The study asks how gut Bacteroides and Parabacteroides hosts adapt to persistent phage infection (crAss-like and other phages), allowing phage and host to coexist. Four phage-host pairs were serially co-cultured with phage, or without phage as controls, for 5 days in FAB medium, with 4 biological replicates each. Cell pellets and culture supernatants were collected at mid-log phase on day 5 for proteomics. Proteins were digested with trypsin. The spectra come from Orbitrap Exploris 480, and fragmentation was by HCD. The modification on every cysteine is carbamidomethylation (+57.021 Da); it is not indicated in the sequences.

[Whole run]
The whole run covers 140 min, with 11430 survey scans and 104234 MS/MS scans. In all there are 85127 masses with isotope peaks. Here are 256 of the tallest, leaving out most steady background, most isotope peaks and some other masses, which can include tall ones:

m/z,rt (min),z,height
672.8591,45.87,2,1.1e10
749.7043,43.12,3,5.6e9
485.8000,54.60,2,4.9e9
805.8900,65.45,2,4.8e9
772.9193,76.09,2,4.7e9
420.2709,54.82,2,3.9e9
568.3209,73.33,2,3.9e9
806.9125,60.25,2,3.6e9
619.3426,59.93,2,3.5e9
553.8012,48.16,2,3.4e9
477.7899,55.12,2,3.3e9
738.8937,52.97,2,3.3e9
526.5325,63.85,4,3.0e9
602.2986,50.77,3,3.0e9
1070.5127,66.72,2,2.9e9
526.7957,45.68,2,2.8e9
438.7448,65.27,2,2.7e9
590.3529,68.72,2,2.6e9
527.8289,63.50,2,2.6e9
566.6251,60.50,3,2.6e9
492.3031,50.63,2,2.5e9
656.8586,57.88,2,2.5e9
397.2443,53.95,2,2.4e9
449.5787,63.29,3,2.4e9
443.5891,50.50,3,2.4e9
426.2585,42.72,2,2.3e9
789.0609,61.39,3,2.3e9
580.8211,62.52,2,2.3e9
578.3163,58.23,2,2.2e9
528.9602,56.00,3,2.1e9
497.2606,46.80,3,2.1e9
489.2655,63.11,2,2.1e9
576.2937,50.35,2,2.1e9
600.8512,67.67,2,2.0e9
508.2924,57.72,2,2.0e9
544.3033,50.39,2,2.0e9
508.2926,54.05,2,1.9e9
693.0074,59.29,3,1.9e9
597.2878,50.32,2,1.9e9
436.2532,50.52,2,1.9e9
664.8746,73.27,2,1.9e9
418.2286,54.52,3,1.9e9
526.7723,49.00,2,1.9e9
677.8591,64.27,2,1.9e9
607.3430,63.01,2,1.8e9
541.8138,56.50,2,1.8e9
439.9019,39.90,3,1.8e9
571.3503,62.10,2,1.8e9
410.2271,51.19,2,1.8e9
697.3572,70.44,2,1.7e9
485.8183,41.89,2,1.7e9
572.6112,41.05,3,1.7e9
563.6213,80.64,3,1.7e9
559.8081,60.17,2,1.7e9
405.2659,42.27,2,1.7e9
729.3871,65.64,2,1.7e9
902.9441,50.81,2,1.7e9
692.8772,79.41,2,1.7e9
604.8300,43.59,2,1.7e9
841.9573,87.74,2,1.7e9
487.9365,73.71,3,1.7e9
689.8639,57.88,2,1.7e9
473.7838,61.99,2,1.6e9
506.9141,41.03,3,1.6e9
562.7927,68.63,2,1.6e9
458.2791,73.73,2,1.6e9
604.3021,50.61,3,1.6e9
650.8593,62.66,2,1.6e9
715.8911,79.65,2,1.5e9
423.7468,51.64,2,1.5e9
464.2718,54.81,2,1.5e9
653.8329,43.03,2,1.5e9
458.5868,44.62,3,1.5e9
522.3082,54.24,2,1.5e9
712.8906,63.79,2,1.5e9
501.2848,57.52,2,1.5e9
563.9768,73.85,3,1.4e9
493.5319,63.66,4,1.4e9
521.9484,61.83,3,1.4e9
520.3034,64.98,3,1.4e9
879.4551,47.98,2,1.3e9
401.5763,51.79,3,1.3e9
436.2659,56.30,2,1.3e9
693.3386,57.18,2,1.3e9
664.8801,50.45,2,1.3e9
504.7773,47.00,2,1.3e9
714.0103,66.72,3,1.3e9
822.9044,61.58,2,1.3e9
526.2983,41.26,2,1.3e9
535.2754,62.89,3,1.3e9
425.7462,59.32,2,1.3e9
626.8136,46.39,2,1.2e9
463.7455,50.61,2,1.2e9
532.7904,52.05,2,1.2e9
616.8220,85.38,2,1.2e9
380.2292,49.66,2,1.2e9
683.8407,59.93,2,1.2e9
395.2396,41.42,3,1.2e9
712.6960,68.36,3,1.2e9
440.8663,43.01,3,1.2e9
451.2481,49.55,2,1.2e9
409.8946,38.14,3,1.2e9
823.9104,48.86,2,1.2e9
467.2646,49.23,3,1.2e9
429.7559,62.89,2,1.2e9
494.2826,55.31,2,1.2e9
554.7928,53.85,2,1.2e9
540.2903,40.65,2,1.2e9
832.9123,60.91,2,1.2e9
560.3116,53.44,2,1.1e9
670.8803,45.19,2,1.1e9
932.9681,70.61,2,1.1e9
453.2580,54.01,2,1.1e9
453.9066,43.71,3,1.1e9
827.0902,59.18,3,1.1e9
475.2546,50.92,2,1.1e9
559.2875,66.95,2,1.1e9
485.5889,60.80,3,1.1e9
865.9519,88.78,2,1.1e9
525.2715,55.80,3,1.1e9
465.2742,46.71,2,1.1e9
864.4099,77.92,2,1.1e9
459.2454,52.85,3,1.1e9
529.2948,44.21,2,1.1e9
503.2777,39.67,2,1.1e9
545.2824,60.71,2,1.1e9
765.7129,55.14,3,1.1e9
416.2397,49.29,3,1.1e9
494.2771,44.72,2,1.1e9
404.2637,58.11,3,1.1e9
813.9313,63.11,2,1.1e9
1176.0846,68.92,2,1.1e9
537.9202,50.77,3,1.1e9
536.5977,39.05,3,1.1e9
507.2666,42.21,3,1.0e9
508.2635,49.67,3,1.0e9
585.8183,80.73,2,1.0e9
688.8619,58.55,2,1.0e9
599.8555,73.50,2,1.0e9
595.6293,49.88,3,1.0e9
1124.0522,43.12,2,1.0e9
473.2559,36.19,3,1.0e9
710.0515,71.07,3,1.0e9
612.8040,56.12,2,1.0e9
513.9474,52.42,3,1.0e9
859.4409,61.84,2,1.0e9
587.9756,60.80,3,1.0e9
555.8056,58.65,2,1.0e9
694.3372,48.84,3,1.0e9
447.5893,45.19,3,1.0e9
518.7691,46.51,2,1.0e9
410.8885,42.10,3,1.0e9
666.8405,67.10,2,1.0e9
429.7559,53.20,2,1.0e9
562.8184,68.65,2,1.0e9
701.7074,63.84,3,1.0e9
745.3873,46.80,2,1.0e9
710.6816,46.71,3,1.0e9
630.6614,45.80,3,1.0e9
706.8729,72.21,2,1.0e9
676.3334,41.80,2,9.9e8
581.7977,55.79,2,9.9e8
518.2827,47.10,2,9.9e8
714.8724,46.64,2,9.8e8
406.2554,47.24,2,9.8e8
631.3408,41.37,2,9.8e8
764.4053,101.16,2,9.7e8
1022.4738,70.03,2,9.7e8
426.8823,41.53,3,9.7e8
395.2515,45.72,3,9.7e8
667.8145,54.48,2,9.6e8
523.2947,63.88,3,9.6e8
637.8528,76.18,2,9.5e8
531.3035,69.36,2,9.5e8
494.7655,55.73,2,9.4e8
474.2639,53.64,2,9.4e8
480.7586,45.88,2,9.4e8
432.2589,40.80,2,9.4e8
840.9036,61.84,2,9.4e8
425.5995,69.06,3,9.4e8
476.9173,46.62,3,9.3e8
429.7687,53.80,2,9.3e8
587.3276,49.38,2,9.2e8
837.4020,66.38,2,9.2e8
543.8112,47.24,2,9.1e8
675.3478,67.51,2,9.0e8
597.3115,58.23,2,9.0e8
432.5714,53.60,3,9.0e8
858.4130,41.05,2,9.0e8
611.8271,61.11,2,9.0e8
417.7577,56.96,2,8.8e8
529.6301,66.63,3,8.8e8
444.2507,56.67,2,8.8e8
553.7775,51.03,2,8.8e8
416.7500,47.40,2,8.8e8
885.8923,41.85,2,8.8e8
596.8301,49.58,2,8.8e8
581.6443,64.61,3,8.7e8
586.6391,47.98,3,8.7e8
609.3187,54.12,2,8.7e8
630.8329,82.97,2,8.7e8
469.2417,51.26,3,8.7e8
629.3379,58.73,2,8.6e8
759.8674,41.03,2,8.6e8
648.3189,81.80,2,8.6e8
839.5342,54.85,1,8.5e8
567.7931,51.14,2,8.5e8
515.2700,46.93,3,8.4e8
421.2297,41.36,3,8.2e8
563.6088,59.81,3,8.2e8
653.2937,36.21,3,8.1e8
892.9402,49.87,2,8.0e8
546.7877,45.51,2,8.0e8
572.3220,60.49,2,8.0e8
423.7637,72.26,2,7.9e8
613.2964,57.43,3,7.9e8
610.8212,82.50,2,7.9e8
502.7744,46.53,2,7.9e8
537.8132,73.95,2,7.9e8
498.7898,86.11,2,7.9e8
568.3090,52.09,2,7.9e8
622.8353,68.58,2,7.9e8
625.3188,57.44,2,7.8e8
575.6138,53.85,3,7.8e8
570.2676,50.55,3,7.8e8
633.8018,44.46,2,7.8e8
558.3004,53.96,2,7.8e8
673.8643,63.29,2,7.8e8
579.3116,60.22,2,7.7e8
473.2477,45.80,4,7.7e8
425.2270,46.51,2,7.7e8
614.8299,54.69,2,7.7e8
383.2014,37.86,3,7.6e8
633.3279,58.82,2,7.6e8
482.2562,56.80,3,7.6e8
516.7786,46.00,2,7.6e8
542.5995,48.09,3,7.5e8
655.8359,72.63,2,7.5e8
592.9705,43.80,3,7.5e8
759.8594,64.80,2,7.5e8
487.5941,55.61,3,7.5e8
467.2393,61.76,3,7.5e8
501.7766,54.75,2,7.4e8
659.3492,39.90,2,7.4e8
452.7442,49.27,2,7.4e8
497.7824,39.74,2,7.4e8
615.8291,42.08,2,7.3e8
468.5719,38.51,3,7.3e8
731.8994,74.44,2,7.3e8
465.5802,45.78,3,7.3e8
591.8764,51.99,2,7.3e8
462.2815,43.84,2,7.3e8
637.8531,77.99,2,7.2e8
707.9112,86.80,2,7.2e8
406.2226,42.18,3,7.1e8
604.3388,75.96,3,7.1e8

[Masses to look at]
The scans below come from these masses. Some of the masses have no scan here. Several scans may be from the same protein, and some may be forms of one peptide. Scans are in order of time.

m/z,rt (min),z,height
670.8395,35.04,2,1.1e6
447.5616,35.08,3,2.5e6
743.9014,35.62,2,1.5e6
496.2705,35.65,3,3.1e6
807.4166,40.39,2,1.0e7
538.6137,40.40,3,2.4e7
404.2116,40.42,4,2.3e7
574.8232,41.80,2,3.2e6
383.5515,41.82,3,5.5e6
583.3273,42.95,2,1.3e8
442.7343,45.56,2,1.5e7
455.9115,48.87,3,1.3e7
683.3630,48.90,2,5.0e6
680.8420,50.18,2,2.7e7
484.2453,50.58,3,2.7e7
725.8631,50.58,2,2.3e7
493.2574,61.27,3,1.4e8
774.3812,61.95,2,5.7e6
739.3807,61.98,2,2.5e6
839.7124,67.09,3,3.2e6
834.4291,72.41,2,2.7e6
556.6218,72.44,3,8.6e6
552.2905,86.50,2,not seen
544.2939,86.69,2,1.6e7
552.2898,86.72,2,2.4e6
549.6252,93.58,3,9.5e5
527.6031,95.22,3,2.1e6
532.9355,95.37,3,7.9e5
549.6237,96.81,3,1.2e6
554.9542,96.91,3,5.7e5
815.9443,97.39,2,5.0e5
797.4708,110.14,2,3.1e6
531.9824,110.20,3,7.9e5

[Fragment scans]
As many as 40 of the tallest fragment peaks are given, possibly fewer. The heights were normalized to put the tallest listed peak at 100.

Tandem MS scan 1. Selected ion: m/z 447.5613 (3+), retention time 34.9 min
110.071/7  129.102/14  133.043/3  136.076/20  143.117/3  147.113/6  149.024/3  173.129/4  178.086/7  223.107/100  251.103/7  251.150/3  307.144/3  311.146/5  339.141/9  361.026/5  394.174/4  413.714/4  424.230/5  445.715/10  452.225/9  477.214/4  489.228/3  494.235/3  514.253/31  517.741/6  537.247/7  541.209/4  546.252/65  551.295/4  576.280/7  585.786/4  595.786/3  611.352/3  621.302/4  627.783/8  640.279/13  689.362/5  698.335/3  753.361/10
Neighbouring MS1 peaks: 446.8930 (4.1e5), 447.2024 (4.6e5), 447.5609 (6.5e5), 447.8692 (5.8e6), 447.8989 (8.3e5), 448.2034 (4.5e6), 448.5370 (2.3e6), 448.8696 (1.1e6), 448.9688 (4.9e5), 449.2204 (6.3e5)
Labelled peaks: 110.071 is immonium H, 136.076 is immonium Y, 143.117 is a2, 585.786 is y10++, 621.302 is y11++
Proposed sequence: VASSAHIEYHAR
Confidence: 0.60
Protein: Replicative DNA helicase (dnaB, A0A412Y596, Bacteroides intestinalis), if the peptide is right
Apparently also in the isolation window: SYGGSHIVM(ox)SCK, charge 3, m/z 447.87; its peaks: 147.113 is y1, 251.103 is b2, 307.144 is y2, 394.174 is y3, 541.209 is y4, 640.279 is y5, 753.361 is y6

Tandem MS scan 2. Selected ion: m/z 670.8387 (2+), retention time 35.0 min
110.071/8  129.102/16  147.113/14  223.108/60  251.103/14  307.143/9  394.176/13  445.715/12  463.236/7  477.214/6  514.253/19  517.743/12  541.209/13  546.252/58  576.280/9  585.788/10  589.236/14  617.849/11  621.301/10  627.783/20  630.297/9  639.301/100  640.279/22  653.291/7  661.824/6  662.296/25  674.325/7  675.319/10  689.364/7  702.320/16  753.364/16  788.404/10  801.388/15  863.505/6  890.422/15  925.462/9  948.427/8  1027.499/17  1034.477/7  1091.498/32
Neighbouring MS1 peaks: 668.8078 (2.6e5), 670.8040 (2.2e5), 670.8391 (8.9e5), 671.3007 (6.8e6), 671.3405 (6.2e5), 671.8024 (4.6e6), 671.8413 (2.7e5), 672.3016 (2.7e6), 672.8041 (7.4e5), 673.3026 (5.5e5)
Labelled peaks: 110.071 is immonium H, 463.236 is y7++, 585.788 is y10++, 621.301 is y11++, 661.824 is precursor-H2O++, 675.319 is y5, 788.404 is y6, 925.462 is y7
Proposed sequence: VASSAHIEYHAR
Confidence: 0.90
Protein: Replicative DNA helicase (dnaB, A0A412Y596, Bacteroides intestinalis)
Apparently also in the isolation window: SYGGSHIVM(ox)SCK, charge 2, m/z 671.30; its peaks: 147.113 is y1, 251.103 is b2, 307.143 is y2, 394.176 is y3, 541.209 is y4, 589.236 is b6, 640.279 is y5, 702.320 is b7, 753.364 is y6, 801.388 is b8, 890.422 is y7, 948.427 is b9, 1034.477 is y9, 1091.498 is y10

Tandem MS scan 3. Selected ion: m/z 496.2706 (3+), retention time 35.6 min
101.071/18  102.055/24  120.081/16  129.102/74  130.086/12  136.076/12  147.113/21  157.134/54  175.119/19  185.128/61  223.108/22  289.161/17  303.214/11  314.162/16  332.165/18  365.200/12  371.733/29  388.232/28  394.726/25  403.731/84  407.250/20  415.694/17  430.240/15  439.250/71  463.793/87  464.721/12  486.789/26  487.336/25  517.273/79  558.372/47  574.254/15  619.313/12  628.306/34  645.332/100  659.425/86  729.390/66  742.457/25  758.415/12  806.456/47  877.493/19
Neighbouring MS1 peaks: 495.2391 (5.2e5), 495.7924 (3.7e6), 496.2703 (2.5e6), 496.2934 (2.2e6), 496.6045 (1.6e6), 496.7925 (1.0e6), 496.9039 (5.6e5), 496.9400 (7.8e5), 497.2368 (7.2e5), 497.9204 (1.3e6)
Labelled peaks: 101.071 is immonium Q, 102.055 is immonium E, 157.134 is a2, 175.119 is y1, 185.128 is b2, 289.161 is y2, 314.162 is y5-H2O++, 365.200 is b8++, 388.232 is y3, 517.273 is y4, 628.306 is y5-NH3, 645.332 is y5, 729.390 is b8, 758.415 is y6
Proposed sequence: IAKGSGTNIQEVNR
Confidence: 0.99
Protein: Signal recognition particle protein (ffh, A0A4Q5HGU5, Bacteroides intestinalis)
Apparently also in the isolation window: LAM(ox)TAAIRK, charge 2, m/z 495.79; its peaks: 147.113 is y1, 303.214 is y2, 332.165 is b3, 487.336 is y4, 558.372 is y5, 806.456 is y7, 877.493 is y8

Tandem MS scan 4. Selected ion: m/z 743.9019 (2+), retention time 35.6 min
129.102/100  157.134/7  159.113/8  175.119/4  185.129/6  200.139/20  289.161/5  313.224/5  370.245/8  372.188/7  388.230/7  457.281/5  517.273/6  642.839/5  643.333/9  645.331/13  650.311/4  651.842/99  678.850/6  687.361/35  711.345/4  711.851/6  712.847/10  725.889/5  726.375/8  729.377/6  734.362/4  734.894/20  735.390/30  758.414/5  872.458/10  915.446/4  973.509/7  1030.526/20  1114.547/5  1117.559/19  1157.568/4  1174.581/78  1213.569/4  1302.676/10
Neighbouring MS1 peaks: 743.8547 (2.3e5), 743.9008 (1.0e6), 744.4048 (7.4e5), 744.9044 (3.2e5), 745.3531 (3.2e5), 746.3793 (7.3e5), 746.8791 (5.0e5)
The same neutral mass as scan 3, at another charge and at about the same time. The peaks in common include scan 3's b2, y1, y2, y3, y4, y5 and y6.
Labelled peaks: 157.134 is a2, 175.119 is y1, 185.129 is b2, 200.139 is AK internal, 289.161 is y2, 313.224 is b3, 370.245 is b4, 388.230 is y3, 457.281 is b5, 517.273 is y4, 642.839 is y12-H2O++, 643.333 is y12-NH3++, 645.331 is y5, 651.842 is y12++, 678.850 is y13-NH3++, 687.361 is y13++, 734.894 is precursor-H2O++, 735.390 is precursor-NH3++, 758.414 is y6, 872.458 is y7, 973.509 is y8, 1030.526 is y9, 1117.559 is y10, 1174.581 is y11, 1302.676 is y12
Proposed sequence: IAKGSGTNIQEVNR
Confidence: 0.99
Protein: Signal recognition particle protein (ffh, A0A4Q5HGU5, Bacteroides intestinalis)

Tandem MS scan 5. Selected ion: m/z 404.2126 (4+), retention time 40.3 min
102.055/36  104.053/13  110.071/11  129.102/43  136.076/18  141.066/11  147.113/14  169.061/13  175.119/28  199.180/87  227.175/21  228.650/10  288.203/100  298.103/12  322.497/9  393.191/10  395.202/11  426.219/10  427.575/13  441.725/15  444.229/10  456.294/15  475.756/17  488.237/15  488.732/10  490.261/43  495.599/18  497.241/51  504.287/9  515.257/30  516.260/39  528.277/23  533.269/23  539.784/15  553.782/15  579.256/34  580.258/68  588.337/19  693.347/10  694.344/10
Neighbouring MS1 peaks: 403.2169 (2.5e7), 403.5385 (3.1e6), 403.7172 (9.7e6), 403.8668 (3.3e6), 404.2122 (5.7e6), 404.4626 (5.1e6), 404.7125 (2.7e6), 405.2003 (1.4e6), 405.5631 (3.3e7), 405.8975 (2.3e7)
Labelled peaks: 102.055 is a1, 169.061 is b2-H2O, 175.119 is y1, 288.203 is y2, 298.103 is b3-H2O, 490.261 is y4, 495.599 is y13+++, 497.241 is b9-H2O++, 553.782 is b10-H2O++
Proposed sequence: EGEEGKRPQLSDLR
Confidence: 0.90
Protein: Replicative DNA helicase (dnaB, A0A412Y596, Bacteroides intestinalis)

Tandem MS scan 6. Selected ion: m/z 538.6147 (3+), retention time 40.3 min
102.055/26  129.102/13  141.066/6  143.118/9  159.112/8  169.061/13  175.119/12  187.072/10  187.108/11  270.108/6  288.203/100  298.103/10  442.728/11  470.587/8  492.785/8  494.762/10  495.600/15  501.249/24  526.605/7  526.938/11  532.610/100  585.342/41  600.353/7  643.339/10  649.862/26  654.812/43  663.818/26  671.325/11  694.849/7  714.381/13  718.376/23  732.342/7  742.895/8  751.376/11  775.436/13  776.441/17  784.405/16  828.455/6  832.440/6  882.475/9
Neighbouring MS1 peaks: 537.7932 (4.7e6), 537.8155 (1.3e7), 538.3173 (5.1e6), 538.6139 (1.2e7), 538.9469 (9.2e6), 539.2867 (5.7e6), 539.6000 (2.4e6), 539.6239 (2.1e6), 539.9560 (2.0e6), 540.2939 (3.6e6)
The same neutral mass as scan 5, at another charge and at about the same time. Shared peaks include that scan's y1, y2 and y13+++.
Labelled peaks: 102.055 is a1, 169.061 is b2-H2O, 175.119 is y1, 187.072 is b2, 288.203 is y2, 298.103 is b3-H2O, 492.785 is y8++, 495.600 is y13+++, 532.610 is precursor-H2O+++, 585.342 is y10++, 649.862 is y11++, 654.812 is b12-H2O++, 663.818 is b12++, 714.381 is y12++, 742.895 is y13++, 828.455 is y7
Proposed sequence: EGEEGKRPQLSDLR
Confidence: 0.99
Protein: Replicative DNA helicase (dnaB, A0A412Y596, Bacteroides intestinalis)

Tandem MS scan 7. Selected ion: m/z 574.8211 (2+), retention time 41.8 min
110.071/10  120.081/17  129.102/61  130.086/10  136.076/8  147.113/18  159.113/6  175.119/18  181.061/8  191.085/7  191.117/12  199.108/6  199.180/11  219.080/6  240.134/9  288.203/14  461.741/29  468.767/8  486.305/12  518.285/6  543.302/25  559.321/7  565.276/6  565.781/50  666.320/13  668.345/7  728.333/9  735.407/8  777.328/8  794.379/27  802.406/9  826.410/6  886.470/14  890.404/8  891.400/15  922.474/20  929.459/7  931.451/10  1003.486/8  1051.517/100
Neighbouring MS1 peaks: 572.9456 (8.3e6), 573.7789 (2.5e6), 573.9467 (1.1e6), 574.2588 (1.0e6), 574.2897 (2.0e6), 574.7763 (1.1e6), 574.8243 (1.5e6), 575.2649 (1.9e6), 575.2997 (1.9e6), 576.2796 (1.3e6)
Labelled peaks: 120.081 is immonium F, 175.119 is y1, 199.180 is a2, 461.741 is y7++, 518.285 is y8++, 666.320 is y5, 794.379 is y6, 922.474 is y7
Proposed sequence: LLKQFDQTR
Confidence: 0.90
Protein: Signal recognition particle protein (ffh, A0A4Q5HGU5, Bacteroides intestinalis)

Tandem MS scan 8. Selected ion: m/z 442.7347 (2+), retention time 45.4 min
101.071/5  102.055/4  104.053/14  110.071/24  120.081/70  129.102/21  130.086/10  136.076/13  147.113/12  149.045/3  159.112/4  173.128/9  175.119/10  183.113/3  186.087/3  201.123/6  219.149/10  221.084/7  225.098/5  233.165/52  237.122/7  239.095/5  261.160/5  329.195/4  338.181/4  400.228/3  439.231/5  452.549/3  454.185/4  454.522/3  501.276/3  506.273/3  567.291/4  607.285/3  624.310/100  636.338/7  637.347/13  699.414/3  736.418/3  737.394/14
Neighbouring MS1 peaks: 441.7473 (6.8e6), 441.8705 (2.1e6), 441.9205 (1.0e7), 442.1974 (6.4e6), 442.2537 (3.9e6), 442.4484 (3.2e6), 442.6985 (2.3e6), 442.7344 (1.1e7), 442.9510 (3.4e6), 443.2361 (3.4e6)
Labelled peaks: 101.071 is immonium Q, 120.081 is immonium F, 136.076 is immonium Y, 175.119 is y1, 186.087 is GQ internal, 233.165 is a2, 261.160 is b2, 439.231 is y3, 567.291 is y4, 607.285 is y5-NH3, 624.310 is y5, 737.394 is y6
Proposed sequence: FIGQYTR
Confidence: 0.99
Protein: Replicative DNA helicase (dnaB, A0A412Y596, Bacteroides intestinalis)

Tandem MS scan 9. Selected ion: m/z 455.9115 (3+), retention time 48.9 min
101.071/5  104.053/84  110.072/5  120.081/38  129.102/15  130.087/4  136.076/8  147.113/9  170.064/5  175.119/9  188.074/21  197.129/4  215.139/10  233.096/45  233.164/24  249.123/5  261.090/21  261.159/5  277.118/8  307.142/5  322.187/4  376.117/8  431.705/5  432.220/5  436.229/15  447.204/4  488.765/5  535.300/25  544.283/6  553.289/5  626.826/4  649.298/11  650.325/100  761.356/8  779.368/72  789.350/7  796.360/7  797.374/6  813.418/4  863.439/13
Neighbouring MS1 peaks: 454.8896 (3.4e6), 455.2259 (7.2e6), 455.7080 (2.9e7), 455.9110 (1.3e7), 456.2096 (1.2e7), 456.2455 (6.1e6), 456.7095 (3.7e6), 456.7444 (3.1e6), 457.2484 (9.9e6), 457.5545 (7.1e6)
Labelled peaks: 101.071 is immonium Q, 104.053 is immonium M, 120.081 is immonium F, 129.102 is y1-H2O, 130.087 is y1-NH3, 147.113 is y1, 233.164 is a2, 261.159 is b2, 432.220 is y7++, 488.765 is y8++, 544.283 is y9-H2O++, 553.289 is y9++, 626.826 is y10++, 863.439 is y7
Proposed sequence: LFEISQQNMKK
Confidence: 0.99
Protein: Replicative DNA helicase (dnaB, A0A412Y596, Bacteroides intestinalis)
Apparently also in the isolation window: MEDVNFR, charge 2, m/z 455.71; its peaks: 175.119 is y1, 261.090 is b2, 322.187 is y2, 376.117 is b3, 436.229 is y3, 535.300 is y4, 650.325 is y5, 779.368 is y6

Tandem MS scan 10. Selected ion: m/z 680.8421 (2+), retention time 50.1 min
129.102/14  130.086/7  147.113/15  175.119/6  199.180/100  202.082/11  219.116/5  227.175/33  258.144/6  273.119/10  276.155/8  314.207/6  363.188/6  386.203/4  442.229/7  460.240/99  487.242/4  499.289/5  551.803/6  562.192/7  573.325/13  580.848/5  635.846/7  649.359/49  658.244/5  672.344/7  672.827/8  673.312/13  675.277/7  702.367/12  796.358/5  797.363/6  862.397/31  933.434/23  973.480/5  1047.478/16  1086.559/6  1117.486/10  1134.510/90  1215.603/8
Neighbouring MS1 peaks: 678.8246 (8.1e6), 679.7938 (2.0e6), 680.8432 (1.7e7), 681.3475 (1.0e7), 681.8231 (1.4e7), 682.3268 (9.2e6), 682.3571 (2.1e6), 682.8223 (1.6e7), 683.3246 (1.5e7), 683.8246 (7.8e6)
Labelled peaks: 129.102 is y1-H2O, 130.086 is y1-NH3, 147.113 is y1, 199.180 is a2, 202.082 is SN internal, 227.175 is b2, 258.144 is y2-H2O, 273.119 is SNA internal, 276.155 is y2, 314.207 is b3, 363.188 is y3, 386.203 is ISNA internal, 442.229 is y4-H2O, 460.240 is y4, 499.289 is b5, 573.325 is y5, 702.367 is y6, 862.397 is y7, 933.434 is y8, 1047.478 is y9, 1117.486 is y10-NH3, 1134.510 is y10
Proposed sequence: LISNACEIPSEK
Confidence: 0.99
Protein: Replicative DNA helicase (dnaB, A0A412Y596, Bacteroides intestinalis)

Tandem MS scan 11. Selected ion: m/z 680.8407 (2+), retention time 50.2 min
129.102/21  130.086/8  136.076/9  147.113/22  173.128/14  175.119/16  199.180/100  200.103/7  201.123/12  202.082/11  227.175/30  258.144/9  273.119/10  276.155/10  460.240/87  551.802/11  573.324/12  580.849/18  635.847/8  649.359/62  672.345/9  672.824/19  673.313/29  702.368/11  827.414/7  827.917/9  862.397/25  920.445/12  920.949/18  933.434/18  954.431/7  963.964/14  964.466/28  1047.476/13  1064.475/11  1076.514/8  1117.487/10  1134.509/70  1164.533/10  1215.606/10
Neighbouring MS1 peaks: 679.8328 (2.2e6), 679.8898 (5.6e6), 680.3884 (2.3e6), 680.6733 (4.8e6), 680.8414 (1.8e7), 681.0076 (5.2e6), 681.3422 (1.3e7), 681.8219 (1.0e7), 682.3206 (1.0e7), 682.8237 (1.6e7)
Same precursor as scan 10 and at about the same time. The peaks in common include that scan's y2, y4, y5, y6, y7, y8, y9 and y10.
Labelled peaks: 129.102 is y1-H2O, 130.086 is y1-NH3, 147.113 is y1, 173.128 is IS-CO internal, 199.180 is a2, 201.123 is IS internal, 202.082 is SN internal, 227.175 is b2, 258.144 is y2-H2O, 273.119 is SNA internal, 276.155 is y2, 460.240 is y4, 573.324 is y5, 702.368 is y6, 862.397 is y7, 933.434 is y8, 1047.476 is y9, 1117.487 is y10-NH3, 1134.509 is y10
Proposed sequence: LISNACEIPSEK
Confidence: 0.99
Protein: Replicative DNA helicase (dnaB, A0A412Y596, Bacteroides intestinalis)

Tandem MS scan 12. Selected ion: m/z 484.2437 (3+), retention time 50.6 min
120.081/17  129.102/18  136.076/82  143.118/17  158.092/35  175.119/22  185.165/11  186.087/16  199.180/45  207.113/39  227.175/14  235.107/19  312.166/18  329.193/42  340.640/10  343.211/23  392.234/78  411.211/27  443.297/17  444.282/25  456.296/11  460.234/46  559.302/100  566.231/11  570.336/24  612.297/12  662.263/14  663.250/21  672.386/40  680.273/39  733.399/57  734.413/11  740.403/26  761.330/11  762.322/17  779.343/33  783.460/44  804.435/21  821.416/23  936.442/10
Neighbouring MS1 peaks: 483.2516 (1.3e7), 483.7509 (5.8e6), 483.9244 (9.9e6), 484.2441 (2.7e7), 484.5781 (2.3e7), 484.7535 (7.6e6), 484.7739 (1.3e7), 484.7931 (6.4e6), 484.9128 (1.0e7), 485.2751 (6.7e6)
Labelled peaks: 158.092 is y1-NH3, 175.119 is y1, 186.087 is AN internal, 312.166 is y3-NH3, 329.193 is y3, 340.640 is b6++, 460.234 is y4, 559.302 is y5, 566.231 is b5, 662.263 is b6-H2O, 663.250 is b6-NH3, 672.386 is y6, 680.273 is b6, 761.330 is b7-H2O, 762.322 is b7-NH3, 779.343 is b7
Proposed sequence: QHNDANVLVMPGR
Confidence: 0.99
Protein: Ribose 5-phosphate isomerase B (rpiB, A0A415NBY1, Bacteroides intestinalis)

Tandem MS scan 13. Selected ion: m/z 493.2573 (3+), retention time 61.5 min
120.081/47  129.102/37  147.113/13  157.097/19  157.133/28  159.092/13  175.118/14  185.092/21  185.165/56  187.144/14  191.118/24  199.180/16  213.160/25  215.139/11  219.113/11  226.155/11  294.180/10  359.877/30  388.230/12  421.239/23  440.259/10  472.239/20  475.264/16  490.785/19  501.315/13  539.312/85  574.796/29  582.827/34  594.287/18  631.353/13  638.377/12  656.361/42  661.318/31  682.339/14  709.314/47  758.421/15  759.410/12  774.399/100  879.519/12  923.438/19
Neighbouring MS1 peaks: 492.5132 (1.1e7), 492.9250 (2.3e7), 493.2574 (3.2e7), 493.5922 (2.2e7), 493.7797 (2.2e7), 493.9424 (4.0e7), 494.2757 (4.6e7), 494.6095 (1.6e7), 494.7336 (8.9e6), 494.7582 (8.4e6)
Labelled peaks: 120.081 is immonium F, 129.102 is y1-H2O, 147.113 is y1, 157.133 is a2, 294.180 is y2, 472.239 is KDID internal, 594.287 is y5, 656.361 is b6, 709.314 is y6
Proposed sequence: AIKDIDIDDNAFK
Confidence: 0.90
Protein: Signal recognition particle protein (ffh, A0A4Q5HGU5, Bacteroides intestinalis)
Apparently also in the isolation window: FAPSPTGALHIGGVR, charge 3, m/z 493.94; its peaks: 175.118 is y1, 219.113 is b2, 388.230 is y4, 501.315 is y5, 638.377 is y6, 879.519 is y9

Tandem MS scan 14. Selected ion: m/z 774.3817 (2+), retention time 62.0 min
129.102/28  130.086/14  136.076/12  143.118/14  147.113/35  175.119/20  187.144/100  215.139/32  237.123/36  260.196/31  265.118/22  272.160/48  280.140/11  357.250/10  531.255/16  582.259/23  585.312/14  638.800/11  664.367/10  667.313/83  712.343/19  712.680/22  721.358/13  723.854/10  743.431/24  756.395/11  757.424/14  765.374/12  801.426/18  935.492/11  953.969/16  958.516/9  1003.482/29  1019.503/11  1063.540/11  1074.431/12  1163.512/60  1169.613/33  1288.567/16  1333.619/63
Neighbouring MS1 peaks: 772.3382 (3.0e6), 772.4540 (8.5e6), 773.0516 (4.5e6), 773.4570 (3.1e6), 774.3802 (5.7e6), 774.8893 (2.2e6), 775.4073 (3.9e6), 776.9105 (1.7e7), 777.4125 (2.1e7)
Labelled peaks: 129.102 is y1-H2O, 130.086 is y1-NH3, 147.113 is y1, 187.144 is a2, 215.139 is b2, 260.196 is y2, 272.160 is b3, 582.259 is y10++, 638.800 is y11++, 664.367 is y6, 667.313 is y12++, 723.854 is y13++, 765.374 is precursor-H2O++, 801.426 is y7, 1003.482 is y9, 1163.512 is y10, 1288.567 is b12, 1333.619 is y12
Proposed sequence: TIGICSDHAGFELK
Confidence: 0.99
Protein: Ribose 5-phosphate isomerase B (rpiB, A0A415NBY1, Bacteroides intestinalis)

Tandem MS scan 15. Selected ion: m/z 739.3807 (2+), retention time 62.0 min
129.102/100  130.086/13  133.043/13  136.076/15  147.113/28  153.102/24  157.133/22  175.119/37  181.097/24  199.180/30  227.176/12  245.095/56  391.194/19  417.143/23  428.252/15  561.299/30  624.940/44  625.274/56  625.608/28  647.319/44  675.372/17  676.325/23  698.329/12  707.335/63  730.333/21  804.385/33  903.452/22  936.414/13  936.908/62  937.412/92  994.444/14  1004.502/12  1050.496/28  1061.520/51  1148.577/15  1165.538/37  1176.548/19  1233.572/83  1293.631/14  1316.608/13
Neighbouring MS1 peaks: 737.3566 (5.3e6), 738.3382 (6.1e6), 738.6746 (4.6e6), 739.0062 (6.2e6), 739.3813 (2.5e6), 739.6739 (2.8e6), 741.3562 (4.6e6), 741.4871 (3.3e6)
Labelled peaks: 129.102 is y1-H2O, 130.086 is y1-NH3, 147.113 is y1, 157.133 is a2, 428.252 is b4, 647.319 is y11++, 804.385 is y7-H2O, 1165.538 is y10, 1293.631 is y11
Proposed sequence: AIKDIDIDDNAFK
Confidence: 0.90
Protein: Signal recognition particle protein (ffh, A0A4Q5HGU5, Bacteroides intestinalis)

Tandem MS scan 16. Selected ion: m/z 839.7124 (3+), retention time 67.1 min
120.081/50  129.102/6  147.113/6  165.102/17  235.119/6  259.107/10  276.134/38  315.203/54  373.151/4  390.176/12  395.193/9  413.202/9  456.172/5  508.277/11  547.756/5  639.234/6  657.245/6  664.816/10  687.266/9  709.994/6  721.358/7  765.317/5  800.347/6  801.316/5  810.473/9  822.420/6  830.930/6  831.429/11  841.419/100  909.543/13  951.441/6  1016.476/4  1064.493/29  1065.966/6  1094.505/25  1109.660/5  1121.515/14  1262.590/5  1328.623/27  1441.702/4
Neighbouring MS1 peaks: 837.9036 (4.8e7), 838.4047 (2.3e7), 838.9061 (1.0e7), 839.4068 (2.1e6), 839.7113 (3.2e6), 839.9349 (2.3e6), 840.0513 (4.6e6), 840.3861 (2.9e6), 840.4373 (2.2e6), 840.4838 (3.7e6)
Labelled peaks: 120.081 is immonium F, 129.102 is y1-H2O, 147.113 is y1, 235.119 is PH internal, 259.107 is b2-NH3, 276.134 is b2, 373.151 is b3-NH3, 390.176 is b3, 456.172 is NPED internal, 547.756 is y12++, 664.816 is y14++, 687.266 is PEDDMV internal, 709.994 is y21+++, 721.358 is y15++, 951.441 is y19++, 1064.493 is y21++, 1094.505 is y12, 1121.515 is y22++, 1328.623 is y14, 1441.702 is y15
Proposed sequence: FQNPEDDMVIPHPAEGGGATYGSK
Confidence: 0.90
Protein: Replicative DNA helicase (dnaB, A0A412Y596, Bacteroides intestinalis)

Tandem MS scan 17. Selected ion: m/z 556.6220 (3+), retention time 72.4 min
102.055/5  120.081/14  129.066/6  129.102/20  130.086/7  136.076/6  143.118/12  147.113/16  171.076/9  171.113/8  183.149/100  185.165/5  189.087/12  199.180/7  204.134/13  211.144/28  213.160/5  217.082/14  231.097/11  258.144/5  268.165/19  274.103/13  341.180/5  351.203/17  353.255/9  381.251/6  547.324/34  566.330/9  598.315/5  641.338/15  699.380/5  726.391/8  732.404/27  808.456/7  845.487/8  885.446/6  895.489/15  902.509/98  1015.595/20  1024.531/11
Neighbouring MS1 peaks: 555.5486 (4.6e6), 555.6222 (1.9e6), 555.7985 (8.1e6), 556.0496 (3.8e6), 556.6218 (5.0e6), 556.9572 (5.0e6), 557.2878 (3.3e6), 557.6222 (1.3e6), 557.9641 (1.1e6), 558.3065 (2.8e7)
Labelled peaks: 102.055 is immonium E, 120.081 is immonium F, 129.102 is y1-H2O, 130.086 is y1-NH3, 147.113 is y1, 189.087 is a2, 217.082 is b2, 258.144 is GLS internal, 274.103 is b3, 641.338 is y12++, 726.391 is y14++, 808.456 is y7, 895.489 is y8, 1024.531 is y9
Proposed sequence: TDGLSGLESGFTKLDK
Confidence: 0.90
Protein: Replicative DNA helicase (dnaB, A0A412Y596, Bacteroides intestinalis)

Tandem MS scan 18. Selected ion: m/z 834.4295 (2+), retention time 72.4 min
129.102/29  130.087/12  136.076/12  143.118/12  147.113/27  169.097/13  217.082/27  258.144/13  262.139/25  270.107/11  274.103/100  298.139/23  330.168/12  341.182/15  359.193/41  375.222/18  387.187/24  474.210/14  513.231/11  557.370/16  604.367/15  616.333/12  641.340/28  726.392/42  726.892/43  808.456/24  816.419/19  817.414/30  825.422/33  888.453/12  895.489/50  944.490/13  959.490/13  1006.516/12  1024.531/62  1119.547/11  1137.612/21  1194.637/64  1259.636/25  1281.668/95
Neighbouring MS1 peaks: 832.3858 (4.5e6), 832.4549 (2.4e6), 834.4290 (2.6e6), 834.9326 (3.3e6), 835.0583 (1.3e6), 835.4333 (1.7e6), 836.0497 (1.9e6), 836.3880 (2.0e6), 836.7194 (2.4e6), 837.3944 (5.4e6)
The same neutral mass as scan 17, in a different charge state and at about the same time. Shared peaks include scan 17's b2, b3, y1, y7, y8, y9, y12++ and y14++.
Labelled peaks: 129.102 is y1-H2O, 130.087 is y1-NH3, 147.113 is y1, 217.082 is b2, 258.144 is GLS internal, 262.139 is y2, 274.103 is b3, 330.168 is LES internal, 359.193 is a4, 375.222 is y3, 387.187 is b4, 513.231 is b6-H2O, 604.367 is y5, 641.340 is y12++, 726.392 is y14++, 726.892 is y14++ iso1, 808.456 is y7, 825.422 is precursor-H2O++, 895.489 is y8, 1006.516 is y9-H2O, 1024.531 is y9, 1137.612 is y10, 1194.637 is y11, 1281.668 is y12
Proposed sequence: TDGLSGLESGFTKLDK
Confidence: 0.99
Protein: Replicative DNA helicase (dnaB, A0A412Y596, Bacteroides intestinalis)

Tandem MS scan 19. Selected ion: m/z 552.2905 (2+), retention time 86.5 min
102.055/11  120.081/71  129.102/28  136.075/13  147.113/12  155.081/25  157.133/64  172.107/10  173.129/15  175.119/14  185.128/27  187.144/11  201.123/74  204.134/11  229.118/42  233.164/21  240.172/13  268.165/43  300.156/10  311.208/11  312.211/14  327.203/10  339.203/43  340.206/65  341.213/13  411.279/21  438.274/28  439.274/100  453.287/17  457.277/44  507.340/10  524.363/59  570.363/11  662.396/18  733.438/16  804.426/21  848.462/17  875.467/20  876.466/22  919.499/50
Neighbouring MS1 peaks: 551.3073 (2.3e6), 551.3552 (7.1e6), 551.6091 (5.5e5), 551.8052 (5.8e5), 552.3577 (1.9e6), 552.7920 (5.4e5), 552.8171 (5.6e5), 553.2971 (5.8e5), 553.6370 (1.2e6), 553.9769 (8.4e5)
Labelled peaks: 129.102 is y1-H2O, 147.113 is y1, 201.123 is a2, 204.134 is y2, 229.118 is b2, 268.165 is IPG internal, 300.156 is b3, 457.277 is y5, 570.363 is y6, 804.426 is y8, 875.467 is y9, 876.466 is y9 iso1
Proposed sequence: DLASM(ox)IPGVGK
Confidence: 0.99
Protein: Signal recognition particle protein (ffh, A0A4Q5HGU5, Bacteroides intestinalis)

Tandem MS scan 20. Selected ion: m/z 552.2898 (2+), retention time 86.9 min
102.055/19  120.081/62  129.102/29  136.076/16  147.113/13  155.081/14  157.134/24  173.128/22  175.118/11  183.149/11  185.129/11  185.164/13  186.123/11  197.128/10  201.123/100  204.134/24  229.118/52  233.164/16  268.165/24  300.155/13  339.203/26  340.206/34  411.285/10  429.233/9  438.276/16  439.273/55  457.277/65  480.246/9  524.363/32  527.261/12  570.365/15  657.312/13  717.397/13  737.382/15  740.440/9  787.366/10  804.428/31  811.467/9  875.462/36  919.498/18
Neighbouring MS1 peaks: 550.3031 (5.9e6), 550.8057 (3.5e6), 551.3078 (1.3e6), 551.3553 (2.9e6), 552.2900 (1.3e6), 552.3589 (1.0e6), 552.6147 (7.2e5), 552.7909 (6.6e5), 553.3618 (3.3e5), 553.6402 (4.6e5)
The same precursor as scan 19 and at about the same time. The peaks in common include that scan's b2, b3, y1, y2, y5, y6, y8 and y9.
Labelled peaks: 129.102 is y1-H2O, 147.113 is y1, 186.123 is y2-H2O, 201.123 is a2, 204.134 is y2, 229.118 is b2, 268.165 is IPG internal, 300.155 is b3, 429.233 is y9-H2O++, 457.277 is y5, 570.365 is y6, 717.397 is y7, 737.382 is b8-CH4SO, 804.428 is y8, 811.467 is y9-CH4SO, 875.462 is y9
Proposed sequence: DLASM(ox)IPGVGK
Confidence: 0.99
Protein: Signal recognition particle protein (ffh, A0A4Q5HGU5, Bacteroides intestinalis)

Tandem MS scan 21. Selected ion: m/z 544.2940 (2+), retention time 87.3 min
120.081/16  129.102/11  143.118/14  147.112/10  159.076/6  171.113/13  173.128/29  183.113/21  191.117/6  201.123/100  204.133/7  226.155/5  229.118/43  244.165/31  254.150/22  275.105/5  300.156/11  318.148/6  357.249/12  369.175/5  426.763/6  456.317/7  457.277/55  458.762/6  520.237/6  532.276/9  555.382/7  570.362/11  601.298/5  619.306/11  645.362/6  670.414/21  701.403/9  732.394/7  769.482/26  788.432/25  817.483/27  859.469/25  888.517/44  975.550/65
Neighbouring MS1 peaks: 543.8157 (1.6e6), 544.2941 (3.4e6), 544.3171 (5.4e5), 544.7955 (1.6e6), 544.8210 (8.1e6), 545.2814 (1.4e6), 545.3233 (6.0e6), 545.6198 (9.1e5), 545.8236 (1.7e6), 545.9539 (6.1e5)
Against scan 20, the neutral mass is about 15.99 Da lighter. The peaks in common include that scan's b2, b3, y1, y2, y5 and y6. Shifted by that mass: scan 20's y7 to 701.403, y8 to 788.432, y9 to 859.469.
Labelled peaks: 129.102 is y1-H2O, 147.112 is y1, 159.076 is AS internal, 201.123 is a2, 204.133 is y2, 229.118 is b2, 254.150 is PGV internal, 300.156 is b3, 369.175 is b4-H2O, 457.277 is y5, 570.362 is y6, 701.403 is y7, 788.432 is y8, 859.469 is y9
Proposed sequence: DLASMIPGVGK
Confidence: 0.99
Protein: Signal recognition particle protein (ffh, A0A4Q5HGU5, Bacteroides intestinalis)
Apparently also in the isolation window: ISAFDVVLPK, charge 2, m/z 544.82; its peaks: 244.165 is y2, 357.249 is y3, 456.317 is y4, 555.382 is y5, 670.414 is y6, 732.394 is b7, 817.483 is y7, 888.517 is y8, 975.550 is y9

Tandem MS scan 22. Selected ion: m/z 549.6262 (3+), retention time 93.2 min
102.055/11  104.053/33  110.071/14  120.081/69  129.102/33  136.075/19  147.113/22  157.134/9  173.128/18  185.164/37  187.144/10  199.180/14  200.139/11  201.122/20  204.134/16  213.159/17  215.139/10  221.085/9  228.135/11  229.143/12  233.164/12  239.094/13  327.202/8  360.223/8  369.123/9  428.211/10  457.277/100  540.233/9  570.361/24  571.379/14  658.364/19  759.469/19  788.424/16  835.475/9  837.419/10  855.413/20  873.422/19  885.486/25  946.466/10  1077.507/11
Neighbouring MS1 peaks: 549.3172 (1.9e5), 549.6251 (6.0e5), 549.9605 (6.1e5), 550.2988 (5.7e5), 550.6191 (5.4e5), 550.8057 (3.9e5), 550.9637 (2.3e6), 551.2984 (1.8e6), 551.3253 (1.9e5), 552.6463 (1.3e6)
Relative to scan 19, this peptide measures about 543.29 Da heavier. The peaks in common include that scan's y1, y2, y5 and y6.
Labelled peaks: 104.053 is immonium M, 129.102 is y1-H2O, 147.113 is y1, 204.134 is y2, 229.143 is y5++, 360.223 is y4, 457.277 is y5, 570.361 is y6, 946.466 is b9, 1077.507 is b10
Proposed sequence: M(ox)GNLKDLASMIPGVGK
Confidence: 0.90
Protein: Signal recognition particle protein (ffh, A0A4Q5HGU5, Bacteroides intestinalis)

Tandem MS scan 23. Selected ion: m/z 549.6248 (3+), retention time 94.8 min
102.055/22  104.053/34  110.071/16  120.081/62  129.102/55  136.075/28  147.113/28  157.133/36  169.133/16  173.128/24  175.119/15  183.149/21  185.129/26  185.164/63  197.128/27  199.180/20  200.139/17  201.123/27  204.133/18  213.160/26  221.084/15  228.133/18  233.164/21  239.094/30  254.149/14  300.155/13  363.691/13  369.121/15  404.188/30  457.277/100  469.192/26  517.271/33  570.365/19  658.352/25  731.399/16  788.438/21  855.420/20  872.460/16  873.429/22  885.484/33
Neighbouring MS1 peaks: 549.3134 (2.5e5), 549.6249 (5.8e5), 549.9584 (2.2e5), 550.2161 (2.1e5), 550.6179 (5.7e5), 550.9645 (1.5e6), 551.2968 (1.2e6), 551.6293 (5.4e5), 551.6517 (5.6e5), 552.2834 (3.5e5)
The same precursor as scan 22, but 2 min later. The peaks in common include that scan's y1, y2, y5 and y6.
Labelled peaks: 104.053 is immonium M, 129.102 is y1-H2O, 147.113 is y1, 204.133 is y2, 254.149 is PGV internal, 300.155 is DLA internal, 457.277 is y5, 570.365 is y6, 788.438 is y8
Proposed sequence: M(ox)GNLKDLASMIPGVGK
Confidence: 0.75
Alternatives: MGNLKDLASM(ox)IPGVGK (0.15)
Localization is not certain.
Protein: Signal recognition particle protein (ffh, A0A4Q5HGU5, Bacteroides intestinalis)

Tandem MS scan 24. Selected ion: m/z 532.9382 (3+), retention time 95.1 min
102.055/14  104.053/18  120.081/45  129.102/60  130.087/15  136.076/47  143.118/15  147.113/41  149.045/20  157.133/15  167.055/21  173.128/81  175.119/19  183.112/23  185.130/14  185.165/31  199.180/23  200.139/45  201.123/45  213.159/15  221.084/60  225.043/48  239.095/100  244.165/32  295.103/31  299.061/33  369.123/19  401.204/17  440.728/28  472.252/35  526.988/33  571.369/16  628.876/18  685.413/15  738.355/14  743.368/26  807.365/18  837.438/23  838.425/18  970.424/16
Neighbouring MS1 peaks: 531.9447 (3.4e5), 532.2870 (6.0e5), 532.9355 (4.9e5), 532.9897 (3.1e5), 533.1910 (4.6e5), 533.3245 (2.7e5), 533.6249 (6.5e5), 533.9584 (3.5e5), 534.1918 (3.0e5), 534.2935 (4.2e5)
Labelled peaks: 102.055 is immonium E, 104.053 is immonium M, 136.076 is immonium Y, 173.128 is a2, 175.119 is y1, 183.112 is b2-H2O, 201.123 is b2, 401.204 is b4, 472.252 is y4, 743.368 is y7-CH4SO, 807.365 is y7, 970.424 is y8
Proposed sequence: SIEAIIYSM(ox)TPAER
Confidence: 0.90
Protein: Signal recognition particle protein (ffh, A0A4Q5HGU5, Bacteroides intestinalis)

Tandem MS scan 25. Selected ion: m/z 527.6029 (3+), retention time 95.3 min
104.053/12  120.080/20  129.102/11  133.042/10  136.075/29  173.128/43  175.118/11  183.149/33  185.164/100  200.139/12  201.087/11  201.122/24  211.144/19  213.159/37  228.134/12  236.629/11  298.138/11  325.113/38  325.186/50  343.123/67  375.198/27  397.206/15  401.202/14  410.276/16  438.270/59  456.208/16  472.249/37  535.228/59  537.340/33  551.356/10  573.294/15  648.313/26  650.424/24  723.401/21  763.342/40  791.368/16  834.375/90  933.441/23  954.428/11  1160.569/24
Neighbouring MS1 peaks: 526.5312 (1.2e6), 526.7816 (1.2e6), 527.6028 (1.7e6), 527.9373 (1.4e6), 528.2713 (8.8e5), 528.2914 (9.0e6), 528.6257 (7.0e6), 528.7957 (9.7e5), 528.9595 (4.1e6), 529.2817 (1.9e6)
Compared with scan 24, the neutral mass is about 16.01 Da lighter. The peaks in common include scan 24's b2, b4, y1 and y4. Shifted by that mass: scan 24's y7 to 791.368, y8 to 954.428.
Labelled peaks: 104.053 is immonium M, 136.075 is immonium Y, 173.128 is a2, 175.118 is y1, 201.122 is b2, 236.629 is y4++, 298.138 is PAE internal, 375.198 is y3, 401.202 is b4, 472.249 is y4, 573.294 is y5, 791.368 is y7, 954.428 is y8
Proposed sequence: SIEAIIYSMTPAER
Confidence: 0.99
Protein: Signal recognition particle protein (ffh, A0A4Q5HGU5, Bacteroides intestinalis)
Apparently also in the isolation window: LVPINLVADICGNGK, charge 3, m/z 528.29; its peaks: 213.159 is b2, 535.228 is y5, 537.340 is b5, 648.313 is y6, 650.424 is b6, 763.342 is y7, 834.375 is y8, 933.441 is y9, 1160.569 is y11

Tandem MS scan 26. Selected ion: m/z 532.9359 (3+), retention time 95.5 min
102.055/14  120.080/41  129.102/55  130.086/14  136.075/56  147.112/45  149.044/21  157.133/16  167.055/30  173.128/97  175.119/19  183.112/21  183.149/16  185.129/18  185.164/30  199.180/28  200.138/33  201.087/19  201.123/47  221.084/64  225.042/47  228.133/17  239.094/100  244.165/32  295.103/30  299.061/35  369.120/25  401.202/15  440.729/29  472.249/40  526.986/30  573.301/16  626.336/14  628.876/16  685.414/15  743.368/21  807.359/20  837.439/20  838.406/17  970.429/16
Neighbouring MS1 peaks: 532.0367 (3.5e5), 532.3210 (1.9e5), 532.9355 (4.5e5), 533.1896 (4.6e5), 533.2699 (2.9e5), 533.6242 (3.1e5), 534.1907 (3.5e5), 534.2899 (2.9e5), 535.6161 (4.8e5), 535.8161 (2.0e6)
Same precursor as scan 24 and at about the same time. The peaks in common include scan 24's b2, b4, y1, y4, y7 and y8.
Labelled peaks: 102.055 is immonium E, 136.075 is immonium Y, 173.128 is a2, 175.119 is y1, 183.112 is b2-H2O, 201.123 is b2, 401.202 is b4, 472.249 is y4, 573.301 is y5, 743.368 is y7-CH4SO, 807.359 is y7, 970.429 is y8
Proposed sequence: SIEAIIYSM(ox)TPAER
Confidence: 0.99
Protein: Signal recognition particle protein (ffh, A0A4Q5HGU5, Bacteroides intestinalis)

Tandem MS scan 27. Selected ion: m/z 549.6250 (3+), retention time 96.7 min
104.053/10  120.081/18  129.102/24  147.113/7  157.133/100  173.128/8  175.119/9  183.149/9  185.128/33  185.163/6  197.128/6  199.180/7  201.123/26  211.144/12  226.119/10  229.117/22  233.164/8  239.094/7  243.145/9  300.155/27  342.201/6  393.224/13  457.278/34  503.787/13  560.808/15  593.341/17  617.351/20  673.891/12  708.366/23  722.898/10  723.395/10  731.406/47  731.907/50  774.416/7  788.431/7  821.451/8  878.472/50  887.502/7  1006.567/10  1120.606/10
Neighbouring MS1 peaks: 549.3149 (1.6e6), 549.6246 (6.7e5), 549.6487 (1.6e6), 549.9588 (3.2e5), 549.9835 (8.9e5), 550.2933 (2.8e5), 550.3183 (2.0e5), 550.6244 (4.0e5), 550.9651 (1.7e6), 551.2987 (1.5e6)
Labelled peaks: 104.053 is immonium M, 129.102 is y1-H2O, 147.113 is y1, 457.278 is y5, 788.431 is y8
Proposed sequence: M(ox)GNLKDLASMIPGVGK
Confidence: 0.45
Alternatives: MGNLKDLASM(ox)IPGVGK (0.15)
Localization is not certain.
Protein: Signal recognition particle protein (ffh, A0A4Q5HGU5, Bacteroides intestinalis), if the peptide is right
Apparently also in the isolation window: ALDILNKGIDSLAFR, charge 3, m/z 549.31; its peaks: 175.119 is y1, 185.128 is b2, 300.155 is b3, 393.224 is y3, 593.341 is y5, 708.366 is y6, 821.451 is y7, 878.472 is y8, 1006.567 is y9, 1120.606 is y10

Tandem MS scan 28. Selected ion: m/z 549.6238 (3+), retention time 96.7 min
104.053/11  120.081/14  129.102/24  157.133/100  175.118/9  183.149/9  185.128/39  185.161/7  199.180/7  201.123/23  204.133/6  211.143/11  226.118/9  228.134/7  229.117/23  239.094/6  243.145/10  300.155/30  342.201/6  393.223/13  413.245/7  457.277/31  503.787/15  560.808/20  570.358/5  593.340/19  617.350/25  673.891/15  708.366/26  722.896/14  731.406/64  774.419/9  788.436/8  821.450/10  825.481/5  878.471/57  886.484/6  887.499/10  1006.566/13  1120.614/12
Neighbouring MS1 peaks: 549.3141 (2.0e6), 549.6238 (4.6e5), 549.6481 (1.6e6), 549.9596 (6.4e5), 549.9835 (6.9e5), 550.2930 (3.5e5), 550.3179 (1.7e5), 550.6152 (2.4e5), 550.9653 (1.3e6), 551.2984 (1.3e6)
The same precursor as scan 22, but 4 min later. Recurring here: scan 22's y2, y5 and y6.
Labelled peaks: 104.053 is immonium M, 129.102 is y1-H2O, 204.133 is y2, 457.277 is y5, 570.358 is y6, 788.436 is y8
Proposed sequence: M(ox)GNLKDLASMIPGVGK
Confidence: 0.70
Alternatives: MGNLKDLASM(ox)IPGVGK (0.15)
Localization is not certain.
Protein: Signal recognition particle protein (ffh, A0A4Q5HGU5, Bacteroides intestinalis)
Apparently also in the isolation window: ALDILNKGIDSLAFR, charge 3, m/z 549.31; its peaks: 175.118 is y1, 185.128 is b2, 300.155 is b3, 393.223 is y3, 593.340 is y5, 708.366 is y6, 821.450 is y7, 825.481 is b8, 878.471 is y8, 1006.566 is y9, 1120.614 is y10

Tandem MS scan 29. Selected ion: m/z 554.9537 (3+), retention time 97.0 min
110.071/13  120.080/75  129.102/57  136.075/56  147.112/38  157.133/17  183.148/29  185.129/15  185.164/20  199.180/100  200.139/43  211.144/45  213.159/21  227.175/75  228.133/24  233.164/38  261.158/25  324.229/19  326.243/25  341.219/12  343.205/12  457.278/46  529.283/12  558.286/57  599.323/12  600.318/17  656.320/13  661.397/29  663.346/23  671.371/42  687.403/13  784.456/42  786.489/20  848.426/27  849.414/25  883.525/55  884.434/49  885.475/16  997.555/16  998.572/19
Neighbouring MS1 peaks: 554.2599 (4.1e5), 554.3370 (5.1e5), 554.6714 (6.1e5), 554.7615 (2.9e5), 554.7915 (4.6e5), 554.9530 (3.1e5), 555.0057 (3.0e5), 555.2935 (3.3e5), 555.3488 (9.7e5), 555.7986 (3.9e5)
Labelled peaks: 129.102 is y1-H2O, 147.112 is y1, 457.278 is y5
Proposed sequence: M(ox)GNLKDLASM(ox)IPGVGK
Confidence: 0.60
Protein: Signal recognition particle protein (ffh, A0A4Q5HGU5, Bacteroides intestinalis), if the peptide is right
Apparently also in the isolation window: LLVILPEANK, charge 2, m/z 555.35; its peaks: 227.175 is b2, 261.158 is y2, 326.243 is b3, 558.286 is y5, 671.371 is y6, 784.456 is y7, 883.525 is y8

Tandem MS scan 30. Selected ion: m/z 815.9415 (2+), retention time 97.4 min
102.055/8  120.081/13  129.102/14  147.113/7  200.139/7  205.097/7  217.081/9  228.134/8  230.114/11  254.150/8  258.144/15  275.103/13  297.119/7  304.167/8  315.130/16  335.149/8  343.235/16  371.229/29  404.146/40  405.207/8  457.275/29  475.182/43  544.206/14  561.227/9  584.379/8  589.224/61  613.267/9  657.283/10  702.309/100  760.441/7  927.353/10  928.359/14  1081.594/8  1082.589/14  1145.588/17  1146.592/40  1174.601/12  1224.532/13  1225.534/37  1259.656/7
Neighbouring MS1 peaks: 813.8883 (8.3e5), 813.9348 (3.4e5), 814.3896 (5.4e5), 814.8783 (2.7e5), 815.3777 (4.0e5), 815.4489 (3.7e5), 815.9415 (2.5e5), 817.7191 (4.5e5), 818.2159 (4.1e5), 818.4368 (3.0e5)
Labelled peaks: 129.102 is y1-H2O, 147.113 is y1, 457.275 is y5, 1174.601 is b11
Proposed sequence: MGNLKDLASMIPGVGK
Confidence: 0.60
Protein: Signal recognition particle protein (ffh, A0A4Q5HGU5, Bacteroides intestinalis), if the peptide is right

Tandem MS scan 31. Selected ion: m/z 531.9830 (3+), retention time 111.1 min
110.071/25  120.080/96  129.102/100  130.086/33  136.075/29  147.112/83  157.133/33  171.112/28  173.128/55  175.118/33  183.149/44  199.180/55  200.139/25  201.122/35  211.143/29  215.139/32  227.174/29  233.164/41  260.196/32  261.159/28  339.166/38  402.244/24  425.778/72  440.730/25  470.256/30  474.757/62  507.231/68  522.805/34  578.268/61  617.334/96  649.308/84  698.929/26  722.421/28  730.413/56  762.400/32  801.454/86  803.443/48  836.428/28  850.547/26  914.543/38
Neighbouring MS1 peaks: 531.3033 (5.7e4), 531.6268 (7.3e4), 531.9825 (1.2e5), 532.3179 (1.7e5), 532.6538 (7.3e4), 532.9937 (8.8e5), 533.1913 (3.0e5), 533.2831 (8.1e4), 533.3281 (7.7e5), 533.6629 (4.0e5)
Labelled peaks: 175.118 is y1, 215.139 is a2, 339.166 is b3-H2O, 402.244 is y3, 470.256 is b4, 617.334 is y5, 730.413 is y6, 801.454 is y7, 914.543 is y8
Proposed sequence: ELNIPIIALSQLNR
Confidence: 0.99
Protein: Replicative DNA helicase (dnaB, A0A412Y596, Bacteroides intestinalis)

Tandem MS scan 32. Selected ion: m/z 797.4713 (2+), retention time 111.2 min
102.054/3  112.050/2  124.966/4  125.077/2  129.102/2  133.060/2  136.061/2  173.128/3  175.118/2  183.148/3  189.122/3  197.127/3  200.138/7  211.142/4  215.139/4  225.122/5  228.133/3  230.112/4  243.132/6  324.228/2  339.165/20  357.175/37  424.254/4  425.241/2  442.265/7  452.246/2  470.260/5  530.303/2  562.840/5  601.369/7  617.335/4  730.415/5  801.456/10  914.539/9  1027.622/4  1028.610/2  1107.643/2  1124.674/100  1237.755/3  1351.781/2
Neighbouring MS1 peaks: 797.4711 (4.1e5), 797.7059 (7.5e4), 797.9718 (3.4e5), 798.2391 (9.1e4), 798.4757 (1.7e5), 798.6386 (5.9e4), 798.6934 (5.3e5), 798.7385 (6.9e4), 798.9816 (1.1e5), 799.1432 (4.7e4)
The same neutral mass as scan 31, in a different charge state and at about the same time. Recurring here: that scan's b4, y1, y5, y6, y7 and y8.
Labelled peaks: 102.054 is a1, 175.118 is y1, 183.148 is IP-CO internal, 200.138 is LN-CO internal, 211.142 is IP internal, 215.139 is a2, 225.122 is b2-H2O, 228.133 is LN internal, 243.132 is b2, 324.228 is IPI internal, 339.165 is b3-H2O, 357.175 is b3, 442.265 is a4, 452.246 is b4-H2O, 470.260 is b4, 530.303 is y4, 562.840 is y10++, 617.335 is y5, 730.415 is y6, 801.456 is y7, 914.539 is y8, 1027.622 is y9, 1107.643 is y10-NH3, 1124.674 is y10, 1237.755 is y11
Proposed sequence: ELNIPIIALSQLNR
Confidence: 0.99
Protein: Replicative DNA helicase (dnaB, A0A412Y596, Bacteroides intestinalis)

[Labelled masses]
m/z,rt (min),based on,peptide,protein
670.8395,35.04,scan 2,VASSAHIEYHAR,dnaB
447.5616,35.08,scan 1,VASSAHIEYHAR (uncertain),"dnaB, if the peptide is right"
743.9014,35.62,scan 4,IAKGSGTNIQEVNR,ffh
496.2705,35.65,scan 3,IAKGSGTNIQEVNR,ffh
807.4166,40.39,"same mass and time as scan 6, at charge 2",EGEEGKRPQLSDLR,dnaB
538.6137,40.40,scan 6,EGEEGKRPQLSDLR,dnaB
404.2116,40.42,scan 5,EGEEGKRPQLSDLR,dnaB
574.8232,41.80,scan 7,LLKQFDQTR,ffh
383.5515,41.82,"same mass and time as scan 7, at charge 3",LLKQFDQTR,ffh
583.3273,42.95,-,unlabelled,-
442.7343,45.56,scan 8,FIGQYTR,dnaB
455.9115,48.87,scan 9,LFEISQQNMKK,dnaB
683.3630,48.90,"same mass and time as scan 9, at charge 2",LFEISQQNMKK,dnaB
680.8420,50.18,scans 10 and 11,LISNACEIPSEK,dnaB
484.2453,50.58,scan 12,QHNDANVLVMPGR,rpiB
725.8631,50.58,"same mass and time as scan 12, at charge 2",QHNDANVLVMPGR,rpiB
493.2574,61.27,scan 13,AIKDIDIDDNAFK,ffh
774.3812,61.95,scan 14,TIGICSDHAGFELK,rpiB
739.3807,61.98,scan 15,AIKDIDIDDNAFK,ffh
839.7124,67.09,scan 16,FQNPEDDMVIPHPAEGGGATYGSK,dnaB
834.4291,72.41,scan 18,TDGLSGLESGFTKLDK,dnaB
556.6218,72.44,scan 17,TDGLSGLESGFTKLDK,dnaB
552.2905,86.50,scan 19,DLASM(ox)IPGVGK,ffh
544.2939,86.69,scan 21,DLASMIPGVGK,ffh
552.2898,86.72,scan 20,DLASM(ox)IPGVGK,ffh
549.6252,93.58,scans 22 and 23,M(ox)GNLKDLASMIPGVGK,ffh
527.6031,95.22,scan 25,SIEAIIYSMTPAER,ffh
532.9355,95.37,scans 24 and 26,SIEAIIYSM(ox)TPAER,ffh
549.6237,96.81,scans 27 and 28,M(ox)GNLKDLASMIPGVGK (site uncertain),ffh
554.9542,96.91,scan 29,M(ox)GNLKDLASM(ox)IPGVGK (uncertain),"ffh, if the peptide is right"
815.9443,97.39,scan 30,MGNLKDLASMIPGVGK (uncertain),"ffh, if the peptide is right"
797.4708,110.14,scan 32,ELNIPIIALSQLNR,dnaB
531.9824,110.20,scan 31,ELNIPIIALSQLNR,dnaB

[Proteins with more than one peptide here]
- Scans 2, 5, 6, 8, 9, 10, 11, 16, 17, 18, 31 and 32: 8 peptides of Replicative DNA helicase (dnaB, A0A412Y596, Bacteroides intestinalis). These scans cover residues 112-123, 163-173, 196-211, 267-278, 368-381, 387-400 and 455-485 of its 519 residues. Scan 1 may belong here too.
- Scans 3, 4, 7, 13, 15, 19, 20, 21, 22, 23, 24, 25, 26 and 28: 6 peptides of Signal recognition particle protein (ffh, A0A4Q5HGU5, Bacteroides intestinalis). These scans cover residues 342-384 and 398-420 of its 439 residues. Scans 27, 29 and 30 may belong here too.
- Scans 12 and 14: 2 peptides of Ribose 5-phosphate isomerase B (rpiB, A0A415NBY1, Bacteroides intestinalis). These scans cover residues 3-16 and 98-110 of its 144 residues.